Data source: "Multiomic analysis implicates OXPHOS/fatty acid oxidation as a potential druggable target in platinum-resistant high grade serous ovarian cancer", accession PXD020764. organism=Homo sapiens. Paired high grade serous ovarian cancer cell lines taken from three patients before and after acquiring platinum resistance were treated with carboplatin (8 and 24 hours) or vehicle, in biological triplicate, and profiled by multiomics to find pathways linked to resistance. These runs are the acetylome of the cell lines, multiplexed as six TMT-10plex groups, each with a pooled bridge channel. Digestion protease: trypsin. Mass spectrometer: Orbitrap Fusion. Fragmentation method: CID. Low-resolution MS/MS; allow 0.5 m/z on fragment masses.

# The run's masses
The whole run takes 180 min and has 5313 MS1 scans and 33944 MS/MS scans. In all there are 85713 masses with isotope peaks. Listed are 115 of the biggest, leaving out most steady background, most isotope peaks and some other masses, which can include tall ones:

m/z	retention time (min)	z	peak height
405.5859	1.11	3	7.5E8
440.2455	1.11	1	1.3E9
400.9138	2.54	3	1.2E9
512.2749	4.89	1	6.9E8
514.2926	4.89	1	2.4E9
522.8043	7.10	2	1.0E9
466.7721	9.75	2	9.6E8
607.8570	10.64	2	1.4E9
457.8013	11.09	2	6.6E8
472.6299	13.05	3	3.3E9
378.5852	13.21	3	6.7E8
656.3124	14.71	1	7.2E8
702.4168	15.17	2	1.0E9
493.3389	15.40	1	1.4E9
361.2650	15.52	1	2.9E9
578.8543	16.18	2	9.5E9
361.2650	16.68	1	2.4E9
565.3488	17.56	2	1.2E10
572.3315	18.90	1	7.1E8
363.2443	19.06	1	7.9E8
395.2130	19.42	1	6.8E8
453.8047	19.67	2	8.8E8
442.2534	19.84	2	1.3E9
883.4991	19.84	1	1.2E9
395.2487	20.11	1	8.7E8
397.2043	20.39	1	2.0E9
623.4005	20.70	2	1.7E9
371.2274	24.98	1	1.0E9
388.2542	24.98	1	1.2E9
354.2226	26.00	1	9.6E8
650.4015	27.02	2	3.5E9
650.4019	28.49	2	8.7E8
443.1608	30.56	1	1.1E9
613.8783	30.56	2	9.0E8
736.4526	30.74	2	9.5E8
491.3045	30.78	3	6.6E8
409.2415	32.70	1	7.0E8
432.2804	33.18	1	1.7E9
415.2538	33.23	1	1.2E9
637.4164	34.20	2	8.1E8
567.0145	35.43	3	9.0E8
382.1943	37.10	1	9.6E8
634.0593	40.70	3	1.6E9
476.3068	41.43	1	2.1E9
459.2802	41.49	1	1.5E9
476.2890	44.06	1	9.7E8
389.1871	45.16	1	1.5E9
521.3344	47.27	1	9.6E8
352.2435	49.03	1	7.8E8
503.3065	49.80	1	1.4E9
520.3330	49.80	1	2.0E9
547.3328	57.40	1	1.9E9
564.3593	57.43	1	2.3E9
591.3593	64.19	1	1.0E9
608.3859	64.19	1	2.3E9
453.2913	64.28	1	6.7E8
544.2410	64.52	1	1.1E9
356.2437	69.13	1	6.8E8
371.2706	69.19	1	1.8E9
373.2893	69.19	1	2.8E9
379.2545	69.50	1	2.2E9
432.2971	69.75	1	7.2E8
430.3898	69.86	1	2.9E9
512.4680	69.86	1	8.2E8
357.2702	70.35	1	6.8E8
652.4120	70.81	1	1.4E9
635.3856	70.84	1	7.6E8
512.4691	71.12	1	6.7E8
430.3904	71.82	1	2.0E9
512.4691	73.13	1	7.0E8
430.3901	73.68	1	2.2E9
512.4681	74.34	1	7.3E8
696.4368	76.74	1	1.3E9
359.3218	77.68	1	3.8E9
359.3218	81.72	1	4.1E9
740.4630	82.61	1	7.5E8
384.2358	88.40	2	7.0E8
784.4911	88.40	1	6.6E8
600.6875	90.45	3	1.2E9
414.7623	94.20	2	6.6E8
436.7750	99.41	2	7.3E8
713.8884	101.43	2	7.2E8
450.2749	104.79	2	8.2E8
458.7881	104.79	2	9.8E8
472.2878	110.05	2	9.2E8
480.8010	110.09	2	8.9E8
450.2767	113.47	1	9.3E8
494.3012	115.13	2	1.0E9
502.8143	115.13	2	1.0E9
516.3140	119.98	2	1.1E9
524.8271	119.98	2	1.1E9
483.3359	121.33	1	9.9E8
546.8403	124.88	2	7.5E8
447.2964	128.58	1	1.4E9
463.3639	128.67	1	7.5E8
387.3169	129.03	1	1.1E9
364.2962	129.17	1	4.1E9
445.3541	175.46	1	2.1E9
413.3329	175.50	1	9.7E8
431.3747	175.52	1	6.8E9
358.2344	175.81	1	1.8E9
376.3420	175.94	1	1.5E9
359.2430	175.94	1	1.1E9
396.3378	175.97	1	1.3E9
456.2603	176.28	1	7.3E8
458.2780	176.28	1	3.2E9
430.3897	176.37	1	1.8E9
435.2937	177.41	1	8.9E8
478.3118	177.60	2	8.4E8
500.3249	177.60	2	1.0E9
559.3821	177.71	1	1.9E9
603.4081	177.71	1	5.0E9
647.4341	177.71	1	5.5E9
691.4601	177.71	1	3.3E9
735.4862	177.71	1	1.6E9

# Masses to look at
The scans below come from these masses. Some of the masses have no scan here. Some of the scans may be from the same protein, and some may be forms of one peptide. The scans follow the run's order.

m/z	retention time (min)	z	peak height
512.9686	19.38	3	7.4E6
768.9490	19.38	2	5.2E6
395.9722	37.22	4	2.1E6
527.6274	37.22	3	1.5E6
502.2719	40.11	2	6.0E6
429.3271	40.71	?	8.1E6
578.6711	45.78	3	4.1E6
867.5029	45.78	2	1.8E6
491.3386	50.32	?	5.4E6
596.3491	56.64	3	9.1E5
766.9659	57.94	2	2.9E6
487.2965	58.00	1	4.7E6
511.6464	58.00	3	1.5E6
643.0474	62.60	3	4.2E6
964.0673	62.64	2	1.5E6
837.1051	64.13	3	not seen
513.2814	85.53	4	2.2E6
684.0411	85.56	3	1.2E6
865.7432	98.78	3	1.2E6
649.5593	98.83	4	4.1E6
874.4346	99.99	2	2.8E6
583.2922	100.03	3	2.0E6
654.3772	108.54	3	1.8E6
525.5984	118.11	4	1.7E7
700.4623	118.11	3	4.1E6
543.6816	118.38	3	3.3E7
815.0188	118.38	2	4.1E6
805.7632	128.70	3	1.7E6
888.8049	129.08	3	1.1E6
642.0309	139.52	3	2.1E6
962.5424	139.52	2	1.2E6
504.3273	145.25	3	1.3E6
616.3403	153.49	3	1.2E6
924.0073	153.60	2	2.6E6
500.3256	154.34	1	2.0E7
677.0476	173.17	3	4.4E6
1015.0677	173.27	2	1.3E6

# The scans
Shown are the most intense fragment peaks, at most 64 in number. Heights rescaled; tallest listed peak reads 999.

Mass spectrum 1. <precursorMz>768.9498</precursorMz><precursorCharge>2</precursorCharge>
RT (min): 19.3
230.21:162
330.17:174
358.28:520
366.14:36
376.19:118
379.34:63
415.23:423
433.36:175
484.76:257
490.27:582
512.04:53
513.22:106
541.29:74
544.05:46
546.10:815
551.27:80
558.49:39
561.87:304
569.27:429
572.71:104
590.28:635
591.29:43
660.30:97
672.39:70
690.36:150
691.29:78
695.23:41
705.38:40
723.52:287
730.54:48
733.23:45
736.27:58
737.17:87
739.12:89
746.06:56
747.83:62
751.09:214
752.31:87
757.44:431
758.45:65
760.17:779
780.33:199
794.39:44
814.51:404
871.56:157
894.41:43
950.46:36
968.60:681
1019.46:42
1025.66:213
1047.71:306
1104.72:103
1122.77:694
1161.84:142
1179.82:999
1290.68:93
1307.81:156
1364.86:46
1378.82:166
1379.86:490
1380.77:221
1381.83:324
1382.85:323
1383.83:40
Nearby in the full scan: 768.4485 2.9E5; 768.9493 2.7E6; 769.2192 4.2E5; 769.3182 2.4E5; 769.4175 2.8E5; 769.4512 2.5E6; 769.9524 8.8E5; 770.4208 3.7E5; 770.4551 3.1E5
Peptide candidates:
#1 (tmt)-QGPGPGGPK(ac)GGK(tmt), very high, 99%
Identified fragments:
- 376.19: y1 +K(tmt)
- 433.36: y2 +G
- 490.27: y3 +G
- 660.30: y4 +K(ac)
- 757.44: y5 +P
- 814.51: y6 +G
- 871.56: y7 +G
- 968.60: y8 +P
- 484.76: y8(2+)
- 1025.66: y9 +G
- 513.22: y9(2+)
- 1122.77: y10 +P
- 561.87: y10(2+)
- 1179.82: y11 +G
- 590.28: y11(2+)
- 358.28: b1 +(tmt)-Q
- 415.23: b2 +G
- 569.27: b4 +PG
- 723.52: b6 +PG
- 780.33: b7 +G
- 1047.71: b9 +PK(ac)
- 1104.72: b10 +G
- 1161.84: b11 +G
- 551.27: b4-H2O
- 705.38: b6-H2O
- 330.17: a1
- 541.29: a4
- 760.17: p-H2O(2+)
- 758.45: y5+i

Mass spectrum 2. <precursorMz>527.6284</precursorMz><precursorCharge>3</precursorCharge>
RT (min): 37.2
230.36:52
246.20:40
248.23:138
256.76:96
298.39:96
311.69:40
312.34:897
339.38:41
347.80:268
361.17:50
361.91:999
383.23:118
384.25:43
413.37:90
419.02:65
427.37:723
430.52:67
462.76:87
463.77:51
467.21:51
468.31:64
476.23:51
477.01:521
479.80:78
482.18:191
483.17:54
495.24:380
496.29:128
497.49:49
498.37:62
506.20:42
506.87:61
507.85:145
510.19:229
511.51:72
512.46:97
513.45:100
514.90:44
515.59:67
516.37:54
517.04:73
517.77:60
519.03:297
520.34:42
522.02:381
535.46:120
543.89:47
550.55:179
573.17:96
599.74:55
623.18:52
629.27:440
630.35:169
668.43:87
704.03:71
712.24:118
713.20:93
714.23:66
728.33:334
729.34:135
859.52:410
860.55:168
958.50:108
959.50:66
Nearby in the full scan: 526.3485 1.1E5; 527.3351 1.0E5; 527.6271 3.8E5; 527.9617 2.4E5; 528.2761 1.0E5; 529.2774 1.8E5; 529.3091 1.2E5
Peptide candidates:
#1 (tmt)-AGHQVMVFVHAR, very high, 99%
Identified fragments:
- 246.20: y2 +AR
- 383.23: y3 +H
- 482.18: y4 +V
- 629.27: y5 +F
- 728.33: y6 +V
- 859.52: y7 +M
- 958.50: y8 +V
- 479.80: y8(2+)
- 543.89: y9(2+) +Q
- 495.24: b3 +(tmt)-AGH
- 248.23: b3(2+)
- 312.34: b4(2+) +Q
- 361.91: b5(2+) +V
- 427.37: b6(2+) +M
- 477.01: b7(2+) +V
- 550.55: b8(2+) +F
- 599.74: b9(2+) +V
- 668.43: b10(2+) +H
- 704.03: b11(2+) +A
- 467.21: a3
- 384.25: y3+i
- 483.17: y4+i
- 496.29: b3+i
- 630.35: y5+i
- 729.34: y6+i
- 860.55: y7+i
- 959.50: y8+i

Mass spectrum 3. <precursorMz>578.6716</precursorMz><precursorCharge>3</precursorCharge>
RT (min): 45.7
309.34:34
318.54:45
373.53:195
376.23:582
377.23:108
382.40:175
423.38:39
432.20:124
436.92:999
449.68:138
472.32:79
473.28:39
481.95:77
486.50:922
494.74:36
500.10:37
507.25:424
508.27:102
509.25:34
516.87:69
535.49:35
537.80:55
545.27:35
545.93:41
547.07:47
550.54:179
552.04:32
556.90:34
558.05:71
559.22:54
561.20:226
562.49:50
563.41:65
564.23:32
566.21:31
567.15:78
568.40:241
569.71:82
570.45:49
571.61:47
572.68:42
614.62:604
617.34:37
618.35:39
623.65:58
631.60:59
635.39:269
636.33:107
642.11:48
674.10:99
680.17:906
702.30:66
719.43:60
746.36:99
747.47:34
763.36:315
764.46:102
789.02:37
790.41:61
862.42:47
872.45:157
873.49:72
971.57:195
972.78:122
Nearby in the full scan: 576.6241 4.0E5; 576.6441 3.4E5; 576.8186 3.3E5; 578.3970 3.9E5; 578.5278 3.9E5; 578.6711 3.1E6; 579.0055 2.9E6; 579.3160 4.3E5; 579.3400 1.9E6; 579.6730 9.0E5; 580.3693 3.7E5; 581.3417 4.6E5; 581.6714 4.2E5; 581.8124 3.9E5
Peptide candidates:
#1 (tmt)-ATTAQK(ac)VQQMK(tmt), very high, 99%
Identified fragments:
- 376.23: y1 +K(tmt)
- 507.25: y2 +M
- 635.39: y3 +Q
- 763.36: y4 +Q
- 382.40: y4(2+)
- 862.42: y5 +V
- 432.20: y5(2+)
- 516.87: y6(2+) +K(ac)
- 702.30: b5
- 872.45: b6 +K(ac)
- 436.92: b6(2+)
- 971.57: b7 +V
- 486.50: b7(2+)
- 550.54: b8(2+) +Q
- 614.62: b9(2+) +Q
- 680.17: b10(2+) +M
- 617.34: y3-H2O
- 618.35: y3-NH3
- 746.36: y4-NH3
- 377.23: y1+i
- 508.27: y2+i
- 636.33: y3+i
- 747.47: y4-NH3+i
- 764.46: y4+i
- 873.49: b6+i

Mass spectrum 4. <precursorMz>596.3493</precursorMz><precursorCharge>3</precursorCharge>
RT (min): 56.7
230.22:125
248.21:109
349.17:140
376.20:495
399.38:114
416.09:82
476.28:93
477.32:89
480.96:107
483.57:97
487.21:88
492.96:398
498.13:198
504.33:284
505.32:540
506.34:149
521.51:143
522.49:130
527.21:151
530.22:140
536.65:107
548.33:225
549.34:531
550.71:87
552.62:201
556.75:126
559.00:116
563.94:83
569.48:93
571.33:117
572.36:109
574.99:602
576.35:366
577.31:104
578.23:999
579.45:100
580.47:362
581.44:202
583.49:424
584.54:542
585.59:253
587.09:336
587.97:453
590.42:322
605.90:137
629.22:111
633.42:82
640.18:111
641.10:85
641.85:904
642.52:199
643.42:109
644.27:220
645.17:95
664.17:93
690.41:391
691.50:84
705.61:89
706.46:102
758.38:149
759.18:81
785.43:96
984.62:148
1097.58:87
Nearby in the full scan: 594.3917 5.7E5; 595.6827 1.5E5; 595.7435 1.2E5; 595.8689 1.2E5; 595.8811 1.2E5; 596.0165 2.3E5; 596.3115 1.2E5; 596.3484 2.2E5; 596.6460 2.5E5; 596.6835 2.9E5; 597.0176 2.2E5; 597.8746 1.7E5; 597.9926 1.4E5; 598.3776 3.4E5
Peptide candidates:
#1 (tmt)-IVENEK(ac)INAEK(tmt), very high, 99%
Identified fragments:
- 376.20: y1 +K(tmt)
- 505.32: y2 +E
- 576.35: y3 +A
- 690.41: y4 +N
- 571.33: b3 +(tmt)-IVE
- 984.62: b6 +NEK(ac)
- 492.96: b6(2+)
- 1097.58: b7 +I
- 549.34: b7(2+)
- 641.85: b9(2+) +NA
- 706.46: b10(2+) +E
- 487.21: y6(2+) or y2-H2O
- 590.42: p-H2O(3+)
- 506.34: y2+i
- 577.31: y3+i
- 691.50: y4+i

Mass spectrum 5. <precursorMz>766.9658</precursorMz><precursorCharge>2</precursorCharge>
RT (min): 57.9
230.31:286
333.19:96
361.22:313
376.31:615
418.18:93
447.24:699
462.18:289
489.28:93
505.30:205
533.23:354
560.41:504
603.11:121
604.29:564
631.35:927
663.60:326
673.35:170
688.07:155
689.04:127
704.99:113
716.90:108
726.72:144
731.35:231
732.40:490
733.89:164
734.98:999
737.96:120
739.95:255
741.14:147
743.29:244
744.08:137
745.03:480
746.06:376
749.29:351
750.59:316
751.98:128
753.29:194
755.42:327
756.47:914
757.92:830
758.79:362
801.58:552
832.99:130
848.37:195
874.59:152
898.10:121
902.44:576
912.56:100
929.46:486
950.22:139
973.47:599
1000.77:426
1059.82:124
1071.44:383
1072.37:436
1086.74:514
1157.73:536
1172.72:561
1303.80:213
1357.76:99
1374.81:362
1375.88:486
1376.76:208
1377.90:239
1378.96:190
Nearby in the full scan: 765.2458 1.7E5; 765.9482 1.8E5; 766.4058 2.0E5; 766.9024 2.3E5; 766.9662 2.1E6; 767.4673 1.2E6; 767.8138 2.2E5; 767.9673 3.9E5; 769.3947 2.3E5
Peptide candidates:
#1 (tmt)-MTAAQK(ac)ALAK(tmt), very high, 99%
Identified fragments:
- 376.31: y1 +K(tmt)
- 447.24: y2 +A
- 560.41: y3 +L
- 631.35: y4 +A
- 801.58: y5 +K(ac)
- 929.46: y6 +Q
- 1000.77: y7 +A
- 1071.44: y8 +A
- 1172.72: y9 +T
- 361.22: b1 +(tmt)-M
- 462.18: b2 +T
- 533.23: b3 +A
- 604.29: b4 +A
- 732.40: b5 +Q
- 902.44: b6 +K(ac)
- 973.47: b7 +A
- 1086.74: b8 +L
- 1157.73: b9 +A
- 912.56: y6-NH3
- 333.19: a1
- 505.30: a3
- 757.92: p-H2O(2+)

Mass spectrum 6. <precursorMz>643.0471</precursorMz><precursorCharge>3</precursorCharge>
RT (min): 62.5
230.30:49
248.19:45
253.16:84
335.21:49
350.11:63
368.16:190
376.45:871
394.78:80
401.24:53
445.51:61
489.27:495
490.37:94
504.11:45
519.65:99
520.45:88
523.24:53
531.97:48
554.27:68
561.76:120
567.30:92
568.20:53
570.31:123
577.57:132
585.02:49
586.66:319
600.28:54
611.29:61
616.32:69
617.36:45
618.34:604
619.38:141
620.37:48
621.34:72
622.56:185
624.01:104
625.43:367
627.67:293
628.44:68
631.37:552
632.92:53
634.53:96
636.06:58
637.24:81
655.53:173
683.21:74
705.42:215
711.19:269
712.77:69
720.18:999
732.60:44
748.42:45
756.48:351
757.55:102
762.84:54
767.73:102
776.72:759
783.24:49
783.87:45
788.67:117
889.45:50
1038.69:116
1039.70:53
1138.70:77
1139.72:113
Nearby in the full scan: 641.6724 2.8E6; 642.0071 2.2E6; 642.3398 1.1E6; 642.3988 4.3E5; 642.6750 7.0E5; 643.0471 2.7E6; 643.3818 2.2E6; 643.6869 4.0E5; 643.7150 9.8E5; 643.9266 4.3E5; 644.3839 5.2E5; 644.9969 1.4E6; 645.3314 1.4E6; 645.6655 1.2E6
Peptide candidates:
#1 (tmt)-PLNTTPNATK(ac)EIK(tmt), very high, 99%
Identified fragments:
- 376.45: y1 +K(tmt)
- 489.27: y2 +I
- 618.34: y3 +E
- 788.67: y4 +K(ac)
- 445.51: y5(2+) +T
- 586.66: y8(2+) +PNA
- 554.27: b3 +(tmt)-PLN
- 756.48: b5 +TT
- 1038.69: b8 +PNA
- 1139.72: b9 +T
- 570.31: b9(2+)
- 720.18: b11(2+) +K(ac)E
- 776.72: b12(2+) +I
- 577.57: y8-H2O(2+)
- 711.19: b11-H2O(2+)
- 767.73: b12-H2O(2+)
- 655.53: b4 or b10(2+)
- 490.37: y2+i
- 619.38: y3+i
- 757.55: b5+i
- 1039.70: b8+i

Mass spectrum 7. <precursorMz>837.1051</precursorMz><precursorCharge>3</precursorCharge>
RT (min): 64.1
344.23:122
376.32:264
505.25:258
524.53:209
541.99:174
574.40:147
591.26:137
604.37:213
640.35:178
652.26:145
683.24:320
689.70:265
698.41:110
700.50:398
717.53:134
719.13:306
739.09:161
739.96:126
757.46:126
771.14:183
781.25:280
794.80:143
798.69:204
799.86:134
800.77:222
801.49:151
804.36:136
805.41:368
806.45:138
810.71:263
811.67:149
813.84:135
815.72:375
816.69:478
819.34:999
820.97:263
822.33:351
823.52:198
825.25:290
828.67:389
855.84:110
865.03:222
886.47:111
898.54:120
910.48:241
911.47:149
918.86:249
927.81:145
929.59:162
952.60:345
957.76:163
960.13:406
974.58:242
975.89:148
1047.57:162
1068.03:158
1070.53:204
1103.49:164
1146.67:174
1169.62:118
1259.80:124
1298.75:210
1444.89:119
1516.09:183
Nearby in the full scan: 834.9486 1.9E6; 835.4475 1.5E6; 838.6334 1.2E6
Peptide candidates:
#1 (tmt)-TQDQISNIK(ac)YHEEFEK(tmt), very high, 99%
Identified fragments:
- 376.32: y1 +K(tmt)
- 505.25: y2 +E
- 652.26: y3 +F
- 781.25: y4 +E
- 910.48: y5 +E
- 1047.57: y6 +H
- 524.53: y6(2+)
- 804.36: y10(2+)
- 574.40: b3 +(tmt)-TQD
- 815.72: b5 +QI
- 800.77: b11(2+)
- 865.03: b12(2+) +E
- 929.59: b13(2+) +E
- 911.47: y5+i

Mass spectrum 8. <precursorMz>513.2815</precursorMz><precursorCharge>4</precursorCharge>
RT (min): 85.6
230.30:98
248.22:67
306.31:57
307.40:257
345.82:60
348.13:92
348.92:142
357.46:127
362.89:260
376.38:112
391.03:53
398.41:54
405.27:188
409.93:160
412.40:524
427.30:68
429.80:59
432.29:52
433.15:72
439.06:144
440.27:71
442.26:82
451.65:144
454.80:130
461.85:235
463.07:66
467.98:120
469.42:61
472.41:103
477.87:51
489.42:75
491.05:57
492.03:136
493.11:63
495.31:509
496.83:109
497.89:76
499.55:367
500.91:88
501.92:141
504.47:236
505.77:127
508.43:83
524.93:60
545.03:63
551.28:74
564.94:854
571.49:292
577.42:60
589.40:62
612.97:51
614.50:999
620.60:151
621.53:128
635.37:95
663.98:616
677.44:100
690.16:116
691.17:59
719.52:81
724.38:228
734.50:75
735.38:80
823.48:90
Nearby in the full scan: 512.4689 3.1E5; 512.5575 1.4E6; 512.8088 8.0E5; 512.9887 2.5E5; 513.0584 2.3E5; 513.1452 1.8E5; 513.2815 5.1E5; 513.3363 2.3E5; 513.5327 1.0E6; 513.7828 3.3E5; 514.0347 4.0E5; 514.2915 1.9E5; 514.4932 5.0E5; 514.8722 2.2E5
Peptide candidates:
#1 (tmt)-IVGPQVVIFC(cam)MHHQR, very high, 98%
Identified fragments:
- 577.42: y4
- 508.43: y7(2+) +FC(cam)M
- 564.94: y8(2+) +I
- 614.50: y9(2+) +V
- 663.98: y10(2+) +V
- 442.26: b2 +(tmt)-IV
- 724.38: b5 +GPQ
- 823.48: b6 +V
- 412.40: b6(2+)
- 461.85: b7(2+) +V

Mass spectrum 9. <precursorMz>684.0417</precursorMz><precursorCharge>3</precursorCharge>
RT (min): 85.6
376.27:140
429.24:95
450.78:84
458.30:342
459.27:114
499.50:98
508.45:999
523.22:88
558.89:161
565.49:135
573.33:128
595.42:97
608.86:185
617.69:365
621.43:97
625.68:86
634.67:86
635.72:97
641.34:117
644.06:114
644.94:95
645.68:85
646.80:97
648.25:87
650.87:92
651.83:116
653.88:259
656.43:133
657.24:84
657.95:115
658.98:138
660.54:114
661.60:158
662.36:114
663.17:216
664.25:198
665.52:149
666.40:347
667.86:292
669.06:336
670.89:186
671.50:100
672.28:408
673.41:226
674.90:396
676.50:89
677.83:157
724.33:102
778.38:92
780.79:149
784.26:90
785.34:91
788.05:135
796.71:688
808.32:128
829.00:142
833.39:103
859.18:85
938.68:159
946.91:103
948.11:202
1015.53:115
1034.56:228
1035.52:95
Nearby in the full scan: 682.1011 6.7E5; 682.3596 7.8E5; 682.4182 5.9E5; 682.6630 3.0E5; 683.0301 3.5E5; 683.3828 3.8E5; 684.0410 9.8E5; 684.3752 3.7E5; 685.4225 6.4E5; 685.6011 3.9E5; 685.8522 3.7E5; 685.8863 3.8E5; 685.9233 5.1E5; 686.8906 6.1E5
Peptide candidates:
#1 (tmt)-IVGPQVVIFC(cam)MHHQR, very low, 30%
#2 something unlisted, moderate, 70%
Identified fragments:
- 1015.53: y7
- 508.45: y7(2+)
- 724.33: b5
- 672.28: b10(2+)
- 938.68: b14(2+)

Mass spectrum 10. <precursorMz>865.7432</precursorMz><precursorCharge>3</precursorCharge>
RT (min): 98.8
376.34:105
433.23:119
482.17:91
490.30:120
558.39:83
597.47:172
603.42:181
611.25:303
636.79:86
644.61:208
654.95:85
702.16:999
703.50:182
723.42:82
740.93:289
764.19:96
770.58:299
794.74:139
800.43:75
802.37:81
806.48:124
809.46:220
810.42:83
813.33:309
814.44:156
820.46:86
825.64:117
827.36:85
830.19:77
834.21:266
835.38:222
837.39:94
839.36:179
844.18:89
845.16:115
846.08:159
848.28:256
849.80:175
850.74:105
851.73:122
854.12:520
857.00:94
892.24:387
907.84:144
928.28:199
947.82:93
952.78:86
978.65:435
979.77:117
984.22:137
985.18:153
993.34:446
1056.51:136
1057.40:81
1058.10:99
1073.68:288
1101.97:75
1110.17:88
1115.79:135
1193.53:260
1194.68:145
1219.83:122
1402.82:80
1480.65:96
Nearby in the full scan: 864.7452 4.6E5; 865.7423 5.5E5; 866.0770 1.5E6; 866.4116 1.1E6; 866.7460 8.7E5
Peptide candidates:
#1 (tmt)-FLLVYLHGDDHQDSDEFC(cam)R, very high, 99%
Identified fragments:
- 482.17: y3 +FC(cam)R
- 611.25: y4 +E
- 813.33: y6 +SD
- 928.28: y7 +D
- 1056.51: y8 +Q
- 1193.53: y9 +H
- 597.47: y9(2+)
- 654.95: y10(2+) +D
- 1480.65: y12 +GD
- 740.93: y12(2+)
- 809.46: y13(2+) +H
- 1110.17: y18(2+)
- 490.30: b2 +(tmt)-FL
- 603.42: b3 +L
- 978.65: b6 +VYL
- 1115.79: b7 +H
- 558.39: b7(2+)
- 644.61: b9(2+) +GD
- 1402.82: b10 +D
- 702.16: b10(2+)
- 770.58: b11(2+) +H
- 892.24: b13(2+) +QD
- 993.34: b15(2+) +SD
- 800.43: y13-H2O(2+)
- 857.00: y14-H2O(2+)
- 1101.97: y18-NH3(2+)
- 825.64: b12-H2O(2+)
- 984.22: b15-H2O(2+)
- 814.44: y6+i
- 979.77: b6+i
- 1057.40: y8+i
- 1194.68: y9+i

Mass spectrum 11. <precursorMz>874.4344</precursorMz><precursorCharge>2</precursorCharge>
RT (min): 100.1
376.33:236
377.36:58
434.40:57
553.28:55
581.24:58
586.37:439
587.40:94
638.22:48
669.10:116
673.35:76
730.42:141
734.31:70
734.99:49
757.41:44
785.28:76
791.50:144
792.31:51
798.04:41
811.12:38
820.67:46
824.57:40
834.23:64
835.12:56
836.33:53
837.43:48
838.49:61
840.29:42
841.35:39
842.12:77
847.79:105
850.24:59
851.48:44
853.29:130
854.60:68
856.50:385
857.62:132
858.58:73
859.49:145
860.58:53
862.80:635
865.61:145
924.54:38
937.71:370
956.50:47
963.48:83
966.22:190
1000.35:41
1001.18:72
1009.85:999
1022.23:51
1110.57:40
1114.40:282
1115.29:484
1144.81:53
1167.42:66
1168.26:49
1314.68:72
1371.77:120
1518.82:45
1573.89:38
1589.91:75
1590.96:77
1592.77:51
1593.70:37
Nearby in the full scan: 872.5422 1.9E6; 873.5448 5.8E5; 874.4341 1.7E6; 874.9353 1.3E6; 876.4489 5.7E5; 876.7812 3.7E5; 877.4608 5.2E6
Peptide candidates:
#1 (tmt)-FGFGFGNGMK(ac)QMR, high, 90%
Identified fragments:
- 963.48: y8
- 1110.57: y9 +F
- 1167.42: y10 +G
- 1371.77: y12 +GF
- 581.24: b3 +(tmt)-FGF
- 638.22: b4 +G
- 785.28: b5 +F
- 956.50: b7 +GN
- 1573.89: b12
- 586.37: y4-H2O
- 553.28: a3
- 757.41: a5
- 865.61: p-H2O(2+)
- 587.40: y4-H2O+i
- 1168.26: y10+i

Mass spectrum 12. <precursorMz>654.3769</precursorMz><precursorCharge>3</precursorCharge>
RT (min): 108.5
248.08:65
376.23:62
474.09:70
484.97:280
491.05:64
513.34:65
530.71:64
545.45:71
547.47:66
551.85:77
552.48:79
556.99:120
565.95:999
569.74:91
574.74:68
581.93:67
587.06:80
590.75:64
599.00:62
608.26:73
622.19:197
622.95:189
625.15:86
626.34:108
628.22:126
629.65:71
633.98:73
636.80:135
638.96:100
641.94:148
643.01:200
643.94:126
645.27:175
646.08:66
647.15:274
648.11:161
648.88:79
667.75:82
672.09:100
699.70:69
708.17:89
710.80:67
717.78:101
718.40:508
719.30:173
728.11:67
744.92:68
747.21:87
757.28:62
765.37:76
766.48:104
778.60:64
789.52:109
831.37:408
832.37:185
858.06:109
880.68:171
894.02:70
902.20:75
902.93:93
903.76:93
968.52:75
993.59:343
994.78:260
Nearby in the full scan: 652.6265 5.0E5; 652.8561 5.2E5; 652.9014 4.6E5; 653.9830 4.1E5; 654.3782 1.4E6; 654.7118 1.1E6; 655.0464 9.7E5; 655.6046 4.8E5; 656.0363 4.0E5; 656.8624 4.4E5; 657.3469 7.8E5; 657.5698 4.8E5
Peptide candidates:
#1 (tmt)-IFYIGGLHIATNSGIR, very high, 99%
Identified fragments:
- 718.40: y7
- 831.37: y8 +I
- 968.52: y9 +H
- 484.97: y9(2+)
- 569.74: y11(2+) +GL
- 766.48: b4
- 880.68: b6 +GG
- 993.59: b7 +L
- 565.95: b8(2+) +H
- 765.37: b12(2+)
- 894.02: b15(2+) +SGI
- 556.99: b8-H2O(2+)
- 719.30: y7+i
- 832.37: y8+i
- 994.78: b7+i

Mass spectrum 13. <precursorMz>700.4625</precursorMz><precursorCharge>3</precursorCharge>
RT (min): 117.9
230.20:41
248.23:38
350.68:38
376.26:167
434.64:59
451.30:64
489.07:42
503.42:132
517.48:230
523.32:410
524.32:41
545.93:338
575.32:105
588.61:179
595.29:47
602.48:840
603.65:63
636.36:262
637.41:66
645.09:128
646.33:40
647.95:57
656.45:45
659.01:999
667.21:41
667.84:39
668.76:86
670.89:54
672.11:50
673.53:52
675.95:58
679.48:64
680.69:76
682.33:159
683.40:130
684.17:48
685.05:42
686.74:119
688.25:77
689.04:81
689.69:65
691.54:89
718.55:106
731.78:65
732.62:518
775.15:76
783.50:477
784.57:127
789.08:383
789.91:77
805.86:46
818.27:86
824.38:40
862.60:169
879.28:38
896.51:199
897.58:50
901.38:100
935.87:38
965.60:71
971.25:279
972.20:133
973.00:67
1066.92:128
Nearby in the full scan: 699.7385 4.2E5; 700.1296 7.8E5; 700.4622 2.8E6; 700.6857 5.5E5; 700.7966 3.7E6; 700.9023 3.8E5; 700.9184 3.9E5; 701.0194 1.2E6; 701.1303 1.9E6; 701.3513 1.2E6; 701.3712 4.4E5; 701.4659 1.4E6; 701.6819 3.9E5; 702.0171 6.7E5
Peptide candidates:
#1 (tmt)-LK(tmt)PVHGLIFLFK(tmt), very high, 99%
Identified fragments:
- 376.26: y1 +K(tmt)
- 523.32: y2 +F
- 636.36: y3 +L
- 783.50: y4 +F
- 896.51: y5 +I
- 879.28: y11(2+)
- 517.48: b5(2+)
- 545.93: b6(2+) +G
- 659.01: b8(2+) +LI
- 732.62: b9(2+) +F
- 789.08: b10(2+) +L
- 862.60: b11(2+) +F
- 575.32: b11(3+)
- 602.48: y8(2+) or b7(2+)
- 524.32: y2+i
- 637.41: y3+i
- 784.57: y4+i
- 897.58: y5+i

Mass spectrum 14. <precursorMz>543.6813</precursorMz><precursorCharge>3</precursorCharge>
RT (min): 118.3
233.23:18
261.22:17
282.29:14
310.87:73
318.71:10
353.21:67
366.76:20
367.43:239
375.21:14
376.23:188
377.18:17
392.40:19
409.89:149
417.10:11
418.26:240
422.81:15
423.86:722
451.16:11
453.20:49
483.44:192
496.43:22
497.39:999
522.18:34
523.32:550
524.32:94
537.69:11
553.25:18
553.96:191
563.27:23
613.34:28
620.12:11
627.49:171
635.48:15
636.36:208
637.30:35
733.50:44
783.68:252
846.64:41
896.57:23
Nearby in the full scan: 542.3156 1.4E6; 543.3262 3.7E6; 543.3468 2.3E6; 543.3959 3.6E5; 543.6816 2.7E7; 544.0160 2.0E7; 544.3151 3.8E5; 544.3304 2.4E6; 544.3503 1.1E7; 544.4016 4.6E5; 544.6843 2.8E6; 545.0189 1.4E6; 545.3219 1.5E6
Against scan 13, this peptide measures about 470.34 Da lighter. Recurring here: that scan's y1, y2, y3, y4 and y5. Shifted by that mass, divided by the ion's charge: scan 13's b6(2+) to 310.87 (b4(2+) here), b8(2+) to 423.86 (b6(2+) here), b9(2+) to 497.39 (b7(2+) here), b10(2+) to 553.96 (b8(2+) here), b11(2+) to 627.49 (b9(2+) here).
Peptide candidates:
#1 (tmt)-PVHGLIFLFK(tmt), very high, 99%
Identified fragments:
- 376.23: y1 +K(tmt)
- 523.32: y2 +F
- 636.36: y3 +L
- 783.68: y4 +F
- 896.57: y5 +I
- 563.27: b3 +(tmt)-PVH
- 310.87: b4(2+) +G
- 733.50: b5 +L
- 367.43: b5(2+)
- 846.64: b6 +I
- 423.86: b6(2+)
- 497.39: b7(2+) +F
- 553.96: b8(2+) +L
- 627.49: b9(2+) +F
- 496.43: y6-H2O(2+)
- 377.18: y1+i
- 524.32: y2+i
- 637.30: y3+i

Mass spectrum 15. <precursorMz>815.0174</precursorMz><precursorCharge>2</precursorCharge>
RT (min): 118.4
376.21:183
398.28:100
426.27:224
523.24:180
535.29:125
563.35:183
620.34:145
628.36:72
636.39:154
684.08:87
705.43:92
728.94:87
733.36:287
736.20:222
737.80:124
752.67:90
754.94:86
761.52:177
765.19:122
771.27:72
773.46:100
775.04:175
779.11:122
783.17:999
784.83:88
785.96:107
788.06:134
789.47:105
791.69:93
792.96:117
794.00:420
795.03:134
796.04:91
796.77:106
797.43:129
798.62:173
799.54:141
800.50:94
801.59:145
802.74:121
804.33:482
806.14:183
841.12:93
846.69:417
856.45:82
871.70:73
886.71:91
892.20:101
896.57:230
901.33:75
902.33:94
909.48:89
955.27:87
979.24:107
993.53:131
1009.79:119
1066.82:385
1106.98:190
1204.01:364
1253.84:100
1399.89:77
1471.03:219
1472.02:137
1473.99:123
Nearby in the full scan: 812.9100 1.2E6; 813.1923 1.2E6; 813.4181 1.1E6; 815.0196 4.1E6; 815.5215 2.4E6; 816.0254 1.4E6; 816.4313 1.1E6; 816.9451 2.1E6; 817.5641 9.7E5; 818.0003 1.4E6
The same neutral mass as scan 14, in a different charge state and at about the same time. Shared peaks include that scan's b3, b5, b6, y1, y2, y3 and y5.
Peptide candidates:
#1 (tmt)-PVHGLIFLFK(tmt), very high, 99%
Identified fragments:
- 376.21: y1 +K(tmt)
- 523.24: y2 +F
- 636.39: y3 +L
- 783.17: y4 +F
- 896.57: y5 +I
- 1009.79: y6 +L
- 1066.82: y7 +G
- 1204.01: y8 +H
- 426.27: b2 +(tmt)-PV
- 563.35: b3 +H
- 620.34: b4 +G
- 733.36: b5 +L
- 846.69: b6 +I
- 993.53: b7 +F
- 1253.84: b9 +LF
- 398.28: a2
- 535.29: a3
- 806.14: p-H2O(2+)

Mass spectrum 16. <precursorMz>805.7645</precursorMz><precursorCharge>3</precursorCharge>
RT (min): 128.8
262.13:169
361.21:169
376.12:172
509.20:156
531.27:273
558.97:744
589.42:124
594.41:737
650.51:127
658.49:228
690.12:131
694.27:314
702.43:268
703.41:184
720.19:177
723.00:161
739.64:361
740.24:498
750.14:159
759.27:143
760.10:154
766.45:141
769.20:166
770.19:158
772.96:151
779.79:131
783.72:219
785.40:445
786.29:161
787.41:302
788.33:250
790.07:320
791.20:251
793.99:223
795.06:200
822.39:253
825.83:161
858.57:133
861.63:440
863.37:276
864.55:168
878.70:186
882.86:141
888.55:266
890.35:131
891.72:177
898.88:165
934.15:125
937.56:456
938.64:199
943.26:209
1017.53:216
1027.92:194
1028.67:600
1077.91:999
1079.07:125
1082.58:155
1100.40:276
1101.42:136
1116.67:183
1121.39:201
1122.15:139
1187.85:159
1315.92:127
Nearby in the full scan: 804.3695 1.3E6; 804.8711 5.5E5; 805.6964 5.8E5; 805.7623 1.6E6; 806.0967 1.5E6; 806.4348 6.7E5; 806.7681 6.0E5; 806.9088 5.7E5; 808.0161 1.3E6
Peptide candidates:
#1 (tmt)-VFLLGEEVAQYDGAYK(ac)VSR, very high, 99%
Identified fragments:
- 262.13: y2 +SR
- 361.21: y3 +V
- 531.27: y4 +K(ac)
- 694.27: y5 +Y
- 822.39: y7 +GA
- 937.56: y8 +D
- 1100.40: y9 +Y
- 650.51: y11(2+) +AQ
- 589.42: b3 +(tmt)-VFL
- 702.43: b4 +L
- 888.55: b6 +GE
- 1017.53: b7 +E
- 1116.67: b8 +V
- 558.97: b8(2+)
- 594.41: b9(2+) +A
- 658.49: b10(2+) +Q
- 740.24: b11(2+) +Y
- 825.83: b13(2+) +DG
- 861.63: b14(2+) +A
- 943.26: b15(2+) +Y
- 1027.92: b16(2+) +K(ac)
- 1077.91: b17(2+) +V
- 934.15: b15-H2O(2+)
- 938.64: y8+i
- 1101.42: y9+i

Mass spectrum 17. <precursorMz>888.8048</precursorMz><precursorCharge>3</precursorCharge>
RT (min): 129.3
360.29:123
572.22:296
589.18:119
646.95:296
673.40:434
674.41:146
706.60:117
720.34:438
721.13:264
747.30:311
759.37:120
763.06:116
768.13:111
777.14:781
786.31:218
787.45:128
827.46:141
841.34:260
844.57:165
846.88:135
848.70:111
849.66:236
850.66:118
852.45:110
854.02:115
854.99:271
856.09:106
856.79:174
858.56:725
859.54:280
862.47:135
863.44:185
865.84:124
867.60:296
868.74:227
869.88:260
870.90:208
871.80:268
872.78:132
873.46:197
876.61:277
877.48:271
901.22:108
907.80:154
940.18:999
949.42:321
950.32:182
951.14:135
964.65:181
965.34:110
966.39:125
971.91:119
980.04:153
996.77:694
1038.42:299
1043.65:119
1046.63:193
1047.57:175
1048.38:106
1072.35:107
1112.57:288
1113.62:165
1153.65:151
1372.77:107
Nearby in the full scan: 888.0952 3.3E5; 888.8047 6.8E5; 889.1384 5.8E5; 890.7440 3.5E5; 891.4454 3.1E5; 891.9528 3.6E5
Peptide candidates:
#1 (tmt)-NQQILLHTDFLYYLTPDGQR, very high, 99%
Identified fragments:
- 360.29: y3 +GQR
- 572.22: y5 +PD
- 673.40: y6 +T
- 786.31: y7 +L
- 949.42: y8 +Y
- 1112.57: y9 +Y
- 1372.77: y11 +FL
- 863.44: y14(2+) +HTD
- 646.95: b9(2+)
- 720.34: b10(2+) +F
- 777.14: b11(2+) +L
- 858.56: b12(2+) +Y
- 940.18: b13(2+) +Y
- 996.77: b14(2+) +L
- 849.66: b12-H2O(2+)
- 674.41: y6+i
- 787.45: y7+i
- 950.32: y8+i
- 1113.62: y9+i

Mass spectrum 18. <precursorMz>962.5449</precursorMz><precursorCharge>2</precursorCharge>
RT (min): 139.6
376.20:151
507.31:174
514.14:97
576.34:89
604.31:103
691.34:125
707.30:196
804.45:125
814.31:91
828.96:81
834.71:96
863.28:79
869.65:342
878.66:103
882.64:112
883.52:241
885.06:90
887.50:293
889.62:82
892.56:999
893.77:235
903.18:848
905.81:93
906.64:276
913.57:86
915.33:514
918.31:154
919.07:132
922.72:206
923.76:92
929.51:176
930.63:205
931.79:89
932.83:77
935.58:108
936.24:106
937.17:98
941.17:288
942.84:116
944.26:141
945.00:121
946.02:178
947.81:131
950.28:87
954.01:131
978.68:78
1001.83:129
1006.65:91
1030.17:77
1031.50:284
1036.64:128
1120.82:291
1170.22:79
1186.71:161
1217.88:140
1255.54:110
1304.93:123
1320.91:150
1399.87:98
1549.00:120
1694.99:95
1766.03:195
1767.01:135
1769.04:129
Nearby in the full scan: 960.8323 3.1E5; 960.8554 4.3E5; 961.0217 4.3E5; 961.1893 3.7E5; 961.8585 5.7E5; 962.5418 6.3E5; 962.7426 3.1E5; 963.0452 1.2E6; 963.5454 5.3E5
Peptide candidates:
#1 (tmt)-PNYSLNLWSIMK(tmt), very high, 99%
Identified fragments:
- 376.20: y1 +K(tmt)
- 507.31: y2 +M
- 707.30: y4 +SI
- 1006.65: y6 +LW
- 1120.82: y7 +N
- 1320.91: y9 +SL
- 604.31: b3 +(tmt)-PNY
- 691.34: b4 +S
- 804.45: b5 +L
- 918.31: b6 +N
- 1031.50: b7 +L
- 1549.00: b11
- 1399.87: b10-H2O
- 576.34: a3

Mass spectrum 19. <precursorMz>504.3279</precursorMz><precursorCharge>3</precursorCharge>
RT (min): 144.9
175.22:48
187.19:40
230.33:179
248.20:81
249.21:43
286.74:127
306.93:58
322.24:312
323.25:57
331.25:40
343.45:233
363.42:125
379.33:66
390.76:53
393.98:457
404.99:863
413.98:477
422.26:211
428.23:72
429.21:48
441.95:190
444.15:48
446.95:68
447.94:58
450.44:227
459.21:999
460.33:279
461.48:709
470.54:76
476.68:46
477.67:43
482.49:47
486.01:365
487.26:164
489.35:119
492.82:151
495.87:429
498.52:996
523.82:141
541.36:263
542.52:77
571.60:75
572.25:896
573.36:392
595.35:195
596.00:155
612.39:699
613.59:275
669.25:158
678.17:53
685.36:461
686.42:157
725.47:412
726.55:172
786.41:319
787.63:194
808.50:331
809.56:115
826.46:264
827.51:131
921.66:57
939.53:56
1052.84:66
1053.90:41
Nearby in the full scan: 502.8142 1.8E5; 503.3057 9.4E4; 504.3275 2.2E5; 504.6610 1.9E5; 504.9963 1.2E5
Peptide candidates:
#1 (tmt)-VVLALTLLHFR, very high, 99%
Identified fragments:
- 175.22: y1 +R
- 322.24: y2 +F
- 459.21: y3 +H
- 230.33: y3(2+)
- 572.25: y4 +L
- 286.74: y4(2+)
- 685.36: y5 +L
- 343.45: y5(2+)
- 786.41: y6 +T
- 393.98: y6(2+)
- 450.44: y7(2+) +L
- 486.01: y8(2+) +A
- 428.23: b2 +(tmt)-VV
- 541.36: b3 +L
- 612.39: b4 +A
- 725.47: b5 +L
- 363.42: b5(2+)
- 826.46: b6 +T
- 413.98: b6(2+)
- 939.53: b7 +L
- 1052.84: b8 +L
- 595.35: b9(2+) +H
- 669.25: b10(2+) +F
- 808.50: b6-H2O
- 404.99: b6-H2O(2+)
- 921.66: b7-H2O
- 461.48: b7-H2O(2+)
- 498.52: p-H2O(3+)
- 460.33: y3+i
- 573.36: y4+i
- 613.59: b4+i
- 686.42: y5+i
- 726.55: b5+i
- 809.56: b6-H2O+i
- 827.51: b6+i
- 1053.90: b8+i

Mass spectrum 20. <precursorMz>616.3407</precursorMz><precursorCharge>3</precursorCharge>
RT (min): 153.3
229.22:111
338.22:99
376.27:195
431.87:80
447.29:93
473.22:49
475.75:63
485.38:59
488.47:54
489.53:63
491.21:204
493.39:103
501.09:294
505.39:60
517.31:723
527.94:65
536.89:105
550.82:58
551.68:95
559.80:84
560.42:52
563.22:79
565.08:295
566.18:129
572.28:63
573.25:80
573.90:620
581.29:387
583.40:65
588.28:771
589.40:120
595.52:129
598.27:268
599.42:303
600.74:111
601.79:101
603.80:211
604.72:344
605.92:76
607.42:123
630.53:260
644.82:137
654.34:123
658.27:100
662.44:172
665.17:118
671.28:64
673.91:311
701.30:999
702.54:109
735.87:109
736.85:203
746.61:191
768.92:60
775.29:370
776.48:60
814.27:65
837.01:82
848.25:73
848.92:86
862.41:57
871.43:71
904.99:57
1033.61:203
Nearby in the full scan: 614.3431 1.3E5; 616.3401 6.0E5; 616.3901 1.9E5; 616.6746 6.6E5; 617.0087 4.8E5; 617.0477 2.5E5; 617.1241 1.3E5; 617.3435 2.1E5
Peptide candidates:
#1 (tmt)-WFVLSNGLLSYYR, very high, 99%
Identified fragments:
- 338.22: y2 +YR
- 501.09: y3 +Y
- 588.28: y4 +S
- 701.30: y5 +L
- 814.27: y6 +L
- 871.43: y7 +G
- 493.39: y8(2+) +N
- 536.89: y9(2+) +S
- 563.22: b2 +(tmt)-WF
- 662.44: b3 +V
- 775.29: b4 +L
- 862.41: b5 +S
- 1033.61: b7 +NG
- 517.31: b7(2+)
- 573.90: b8(2+) +L
- 630.53: b9(2+) +L
- 673.91: b10(2+) +S
- 837.01: b12(2+) +YY
- 527.94: y9-H2O(2+)
- 565.08: b8-H2O(2+)
- 746.61: b11-H2O(2+)
- 589.40: y4+i
- 776.48: b4+i

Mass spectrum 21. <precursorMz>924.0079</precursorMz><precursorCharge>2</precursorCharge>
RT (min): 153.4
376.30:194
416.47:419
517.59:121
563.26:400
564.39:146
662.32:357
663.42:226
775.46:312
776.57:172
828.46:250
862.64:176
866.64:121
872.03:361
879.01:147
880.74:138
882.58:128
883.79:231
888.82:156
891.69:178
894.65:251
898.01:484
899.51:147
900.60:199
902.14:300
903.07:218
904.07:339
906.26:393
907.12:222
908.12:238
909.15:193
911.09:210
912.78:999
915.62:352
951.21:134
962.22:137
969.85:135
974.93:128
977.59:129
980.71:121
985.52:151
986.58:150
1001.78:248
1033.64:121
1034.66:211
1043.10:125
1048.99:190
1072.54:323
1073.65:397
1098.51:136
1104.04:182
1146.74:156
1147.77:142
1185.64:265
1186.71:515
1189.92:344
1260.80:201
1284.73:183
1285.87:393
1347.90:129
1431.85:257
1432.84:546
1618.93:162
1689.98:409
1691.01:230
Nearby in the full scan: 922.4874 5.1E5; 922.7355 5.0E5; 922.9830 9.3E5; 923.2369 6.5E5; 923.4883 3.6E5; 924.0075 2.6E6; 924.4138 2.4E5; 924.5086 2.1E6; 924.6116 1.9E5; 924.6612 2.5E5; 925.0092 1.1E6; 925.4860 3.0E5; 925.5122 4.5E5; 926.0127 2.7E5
Same neutral mass as scan 20, at another charge and at about the same time. Shared peaks include scan 20's b2, b3, b4, b5 and b7.
Peptide candidates:
#1 (tmt)-WFVLSNGLLSYYR, very high, 99%
Identified fragments:
- 985.52: y8
- 1072.54: y9 +S
- 1185.64: y10 +L
- 1284.73: y11 +V
- 1431.85: y12 +F
- 416.47: b1 +(tmt)-W
- 563.26: b2 +F
- 662.32: b3 +V
- 775.46: b4 +L
- 862.64: b5 +S
- 1033.64: b7 +NG
- 1146.74: b8 +L
- 564.39: b2+i
- 776.57: b4+i
- 1147.77: b8+i

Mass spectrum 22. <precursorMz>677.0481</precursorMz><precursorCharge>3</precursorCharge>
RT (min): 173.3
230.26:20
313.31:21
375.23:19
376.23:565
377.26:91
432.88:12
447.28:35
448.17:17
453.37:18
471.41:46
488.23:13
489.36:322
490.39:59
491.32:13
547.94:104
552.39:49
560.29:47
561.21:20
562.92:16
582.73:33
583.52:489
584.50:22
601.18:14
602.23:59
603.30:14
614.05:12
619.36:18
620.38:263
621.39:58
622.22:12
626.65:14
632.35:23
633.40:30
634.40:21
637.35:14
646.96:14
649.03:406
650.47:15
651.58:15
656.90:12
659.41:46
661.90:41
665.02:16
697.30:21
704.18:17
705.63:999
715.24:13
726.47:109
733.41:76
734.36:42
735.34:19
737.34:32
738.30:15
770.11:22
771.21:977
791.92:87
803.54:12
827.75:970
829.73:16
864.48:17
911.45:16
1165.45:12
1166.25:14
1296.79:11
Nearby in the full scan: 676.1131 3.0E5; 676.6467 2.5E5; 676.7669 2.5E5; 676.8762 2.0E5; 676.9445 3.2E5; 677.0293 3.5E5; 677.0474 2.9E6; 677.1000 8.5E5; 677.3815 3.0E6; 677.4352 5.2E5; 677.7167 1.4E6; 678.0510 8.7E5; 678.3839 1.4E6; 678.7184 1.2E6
Peptide candidates:
#1 (tmt)-ENTYPFLAMIMLK(tmt), very high, 99%
Identified fragments:
- 376.23: y1 +K(tmt)
- 489.36: y2 +L
- 620.38: y3 +M
- 733.41: y4 +I
- 737.34: b4
- 547.94: b7(2+) +PFL
- 583.52: b8(2+) +A
- 649.03: b9(2+) +M
- 705.63: b10(2+) +I
- 771.21: b11(2+) +M
- 827.75: b12(2+) +L
- 471.41: y2-H2O
- 770.11: y11-H2O(2+)
- 377.26: y1+i
- 490.39: y2+i
- 621.39: y3+i
- 734.36: y4+i
- 738.30: b4+i

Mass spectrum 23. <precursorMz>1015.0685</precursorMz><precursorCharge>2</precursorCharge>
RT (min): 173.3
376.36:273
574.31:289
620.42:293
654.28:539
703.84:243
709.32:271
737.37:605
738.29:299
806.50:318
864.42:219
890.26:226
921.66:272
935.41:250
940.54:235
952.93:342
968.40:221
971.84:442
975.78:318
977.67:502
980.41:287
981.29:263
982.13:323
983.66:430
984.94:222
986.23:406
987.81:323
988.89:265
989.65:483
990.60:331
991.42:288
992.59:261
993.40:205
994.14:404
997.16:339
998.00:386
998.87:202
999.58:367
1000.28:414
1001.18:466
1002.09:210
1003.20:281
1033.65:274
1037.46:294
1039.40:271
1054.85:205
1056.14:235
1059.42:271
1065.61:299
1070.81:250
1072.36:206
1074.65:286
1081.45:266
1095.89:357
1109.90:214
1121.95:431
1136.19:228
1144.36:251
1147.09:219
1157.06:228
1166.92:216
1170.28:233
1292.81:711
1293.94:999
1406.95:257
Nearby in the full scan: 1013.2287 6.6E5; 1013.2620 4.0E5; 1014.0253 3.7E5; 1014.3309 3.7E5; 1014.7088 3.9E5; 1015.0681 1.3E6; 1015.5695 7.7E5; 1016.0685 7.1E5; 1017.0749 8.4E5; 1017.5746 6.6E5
Same neutral mass as scan 22, at another charge and at about the same time. The peaks in common include that scan's b4, y1 and y3.
Peptide candidates:
#1 (tmt)-ENTYPFLAMIMLK(tmt), moderate, 75%
#2 something unlisted, very low, 25%
Identified fragments:
- 376.36: y1 +K(tmt)
- 620.42: y3 +ML
- 864.42: y5 +MI
- 935.41: y6 +A
- 1292.81: y9 +PFL
- 574.31: b3 +(tmt)-ENT
- 737.37: b4 +Y
- 709.32: a4
- 738.29: b4+i

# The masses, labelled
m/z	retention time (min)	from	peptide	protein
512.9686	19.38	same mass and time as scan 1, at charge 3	(tmt)-QGPGPGGPK(ac)GGK(tmt)	SFPQ
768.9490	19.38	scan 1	(tmt)-QGPGPGGPK(ac)GGK(tmt)	SFPQ
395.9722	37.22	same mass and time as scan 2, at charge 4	(tmt)-AGHQVMVFVHAR	ASCC3
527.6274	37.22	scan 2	(tmt)-AGHQVMVFVHAR	ASCC3
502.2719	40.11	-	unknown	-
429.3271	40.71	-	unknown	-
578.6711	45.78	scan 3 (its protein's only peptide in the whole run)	(tmt)-ATTAQK(ac)VQQMK(tmt)	PTPN2 (rests on one peptide)
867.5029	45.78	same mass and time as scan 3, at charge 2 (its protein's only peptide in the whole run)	(tmt)-ATTAQK(ac)VQQMK(tmt)	PTPN2 (rests on one peptide)
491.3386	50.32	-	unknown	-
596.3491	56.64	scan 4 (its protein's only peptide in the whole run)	(tmt)-IVENEK(ac)INAEK(tmt)	DPY30 (rests on one peptide)
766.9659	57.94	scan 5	(tmt)-MTAAQK(ac)ALAK(tmt)	RNASEH2B
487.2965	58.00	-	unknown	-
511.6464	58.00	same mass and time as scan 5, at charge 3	(tmt)-MTAAQK(ac)ALAK(tmt)	RNASEH2B
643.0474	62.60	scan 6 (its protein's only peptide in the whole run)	(tmt)-PLNTTPNATK(ac)EIK(tmt)	PPP1R10 (rests on one peptide)
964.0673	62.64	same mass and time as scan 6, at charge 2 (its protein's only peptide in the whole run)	(tmt)-PLNTTPNATK(ac)EIK(tmt)	PPP1R10 (rests on one peptide)
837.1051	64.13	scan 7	(tmt)-TQDQISNIK(ac)YHEEFEK(tmt)	LASP1
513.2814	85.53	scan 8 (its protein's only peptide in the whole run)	(tmt)-IVGPQVVIFC(cam)MHHQR	TOPBP1 (rests on one peptide)
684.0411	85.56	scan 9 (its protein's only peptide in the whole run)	(tmt)-IVGPQVVIFC(cam)MHHQR (only a guess)	TOPBP1, if the peptide is right (rests on one peptide)
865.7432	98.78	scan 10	(tmt)-FLLVYLHGDDHQDSDEFC(cam)R	FAF2
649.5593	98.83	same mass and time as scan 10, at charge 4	(tmt)-FLLVYLHGDDHQDSDEFC(cam)R	FAF2
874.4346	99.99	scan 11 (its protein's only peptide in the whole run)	(tmt)-FGFGFGNGMK(ac)QMR	AKAP8L (rests on one peptide)
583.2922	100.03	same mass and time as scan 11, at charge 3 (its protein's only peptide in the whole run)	(tmt)-FGFGFGNGMK(ac)QMR	AKAP8L (rests on one peptide)
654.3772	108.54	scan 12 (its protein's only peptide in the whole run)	(tmt)-IFYIGGLHIATNSGIR	KBTBD2 (rests on one peptide)
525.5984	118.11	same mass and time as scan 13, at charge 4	(tmt)-LK(tmt)PVHGLIFLFK(tmt)	UCHL5
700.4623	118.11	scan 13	(tmt)-LK(tmt)PVHGLIFLFK(tmt)	UCHL5
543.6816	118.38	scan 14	(tmt)-PVHGLIFLFK(tmt)	UCHL5
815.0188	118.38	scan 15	(tmt)-PVHGLIFLFK(tmt)	UCHL5
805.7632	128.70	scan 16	(tmt)-VFLLGEEVAQYDGAYK(ac)VSR	PDHB
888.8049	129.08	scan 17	(tmt)-NQQILLHTDFLYYLTPDGQR	CYP4F11
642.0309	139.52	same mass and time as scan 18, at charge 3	(tmt)-PNYSLNLWSIMK(tmt)	OSBP (or a close relative)
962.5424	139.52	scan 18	(tmt)-PNYSLNLWSIMK(tmt)	OSBP (or a close relative)
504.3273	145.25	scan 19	(tmt)-VVLALTLLHFR	CYP4F11
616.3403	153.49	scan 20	(tmt)-WFVLSNGLLSYYR	OSBP
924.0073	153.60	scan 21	(tmt)-WFVLSNGLLSYYR	OSBP
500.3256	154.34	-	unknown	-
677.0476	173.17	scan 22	(tmt)-ENTYPFLAMIMLK(tmt)	FAF2
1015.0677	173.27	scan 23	(tmt)-ENTYPFLAMIMLK(tmt) (uncertain)	FAF2, if the peptide is right

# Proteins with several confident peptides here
- Scans 10 and 22: 2 peptides of FAS-associated factor 2 (FAF2, Q96CS3). These scans cover residues 172-190 and 227-239 of its 445 residues. Scan 23 may belong here too.
- Scans 13, 14 and 15: 2 peptides of Ubiquitin carboxyl-terminal hydrolase isozyme L5 (UCHL5, Q9Y5K5). These scans cover residues 46-57 of its 329 residues.
- Scans 17 and 19: 2 peptides of Cytochrome P450 4F11 (CYP4F11, Q9HBI6). These scans cover residues 236-255 and 480-490 of its 524 residues.
- Scans 18, 20 and 21: 2 peptides of Oxysterol-binding protein 1 (OSBP, P22059). These scans cover residues 109-121 and 413-424 of its 807 residues. 1 of the peptides could also come from a close relative.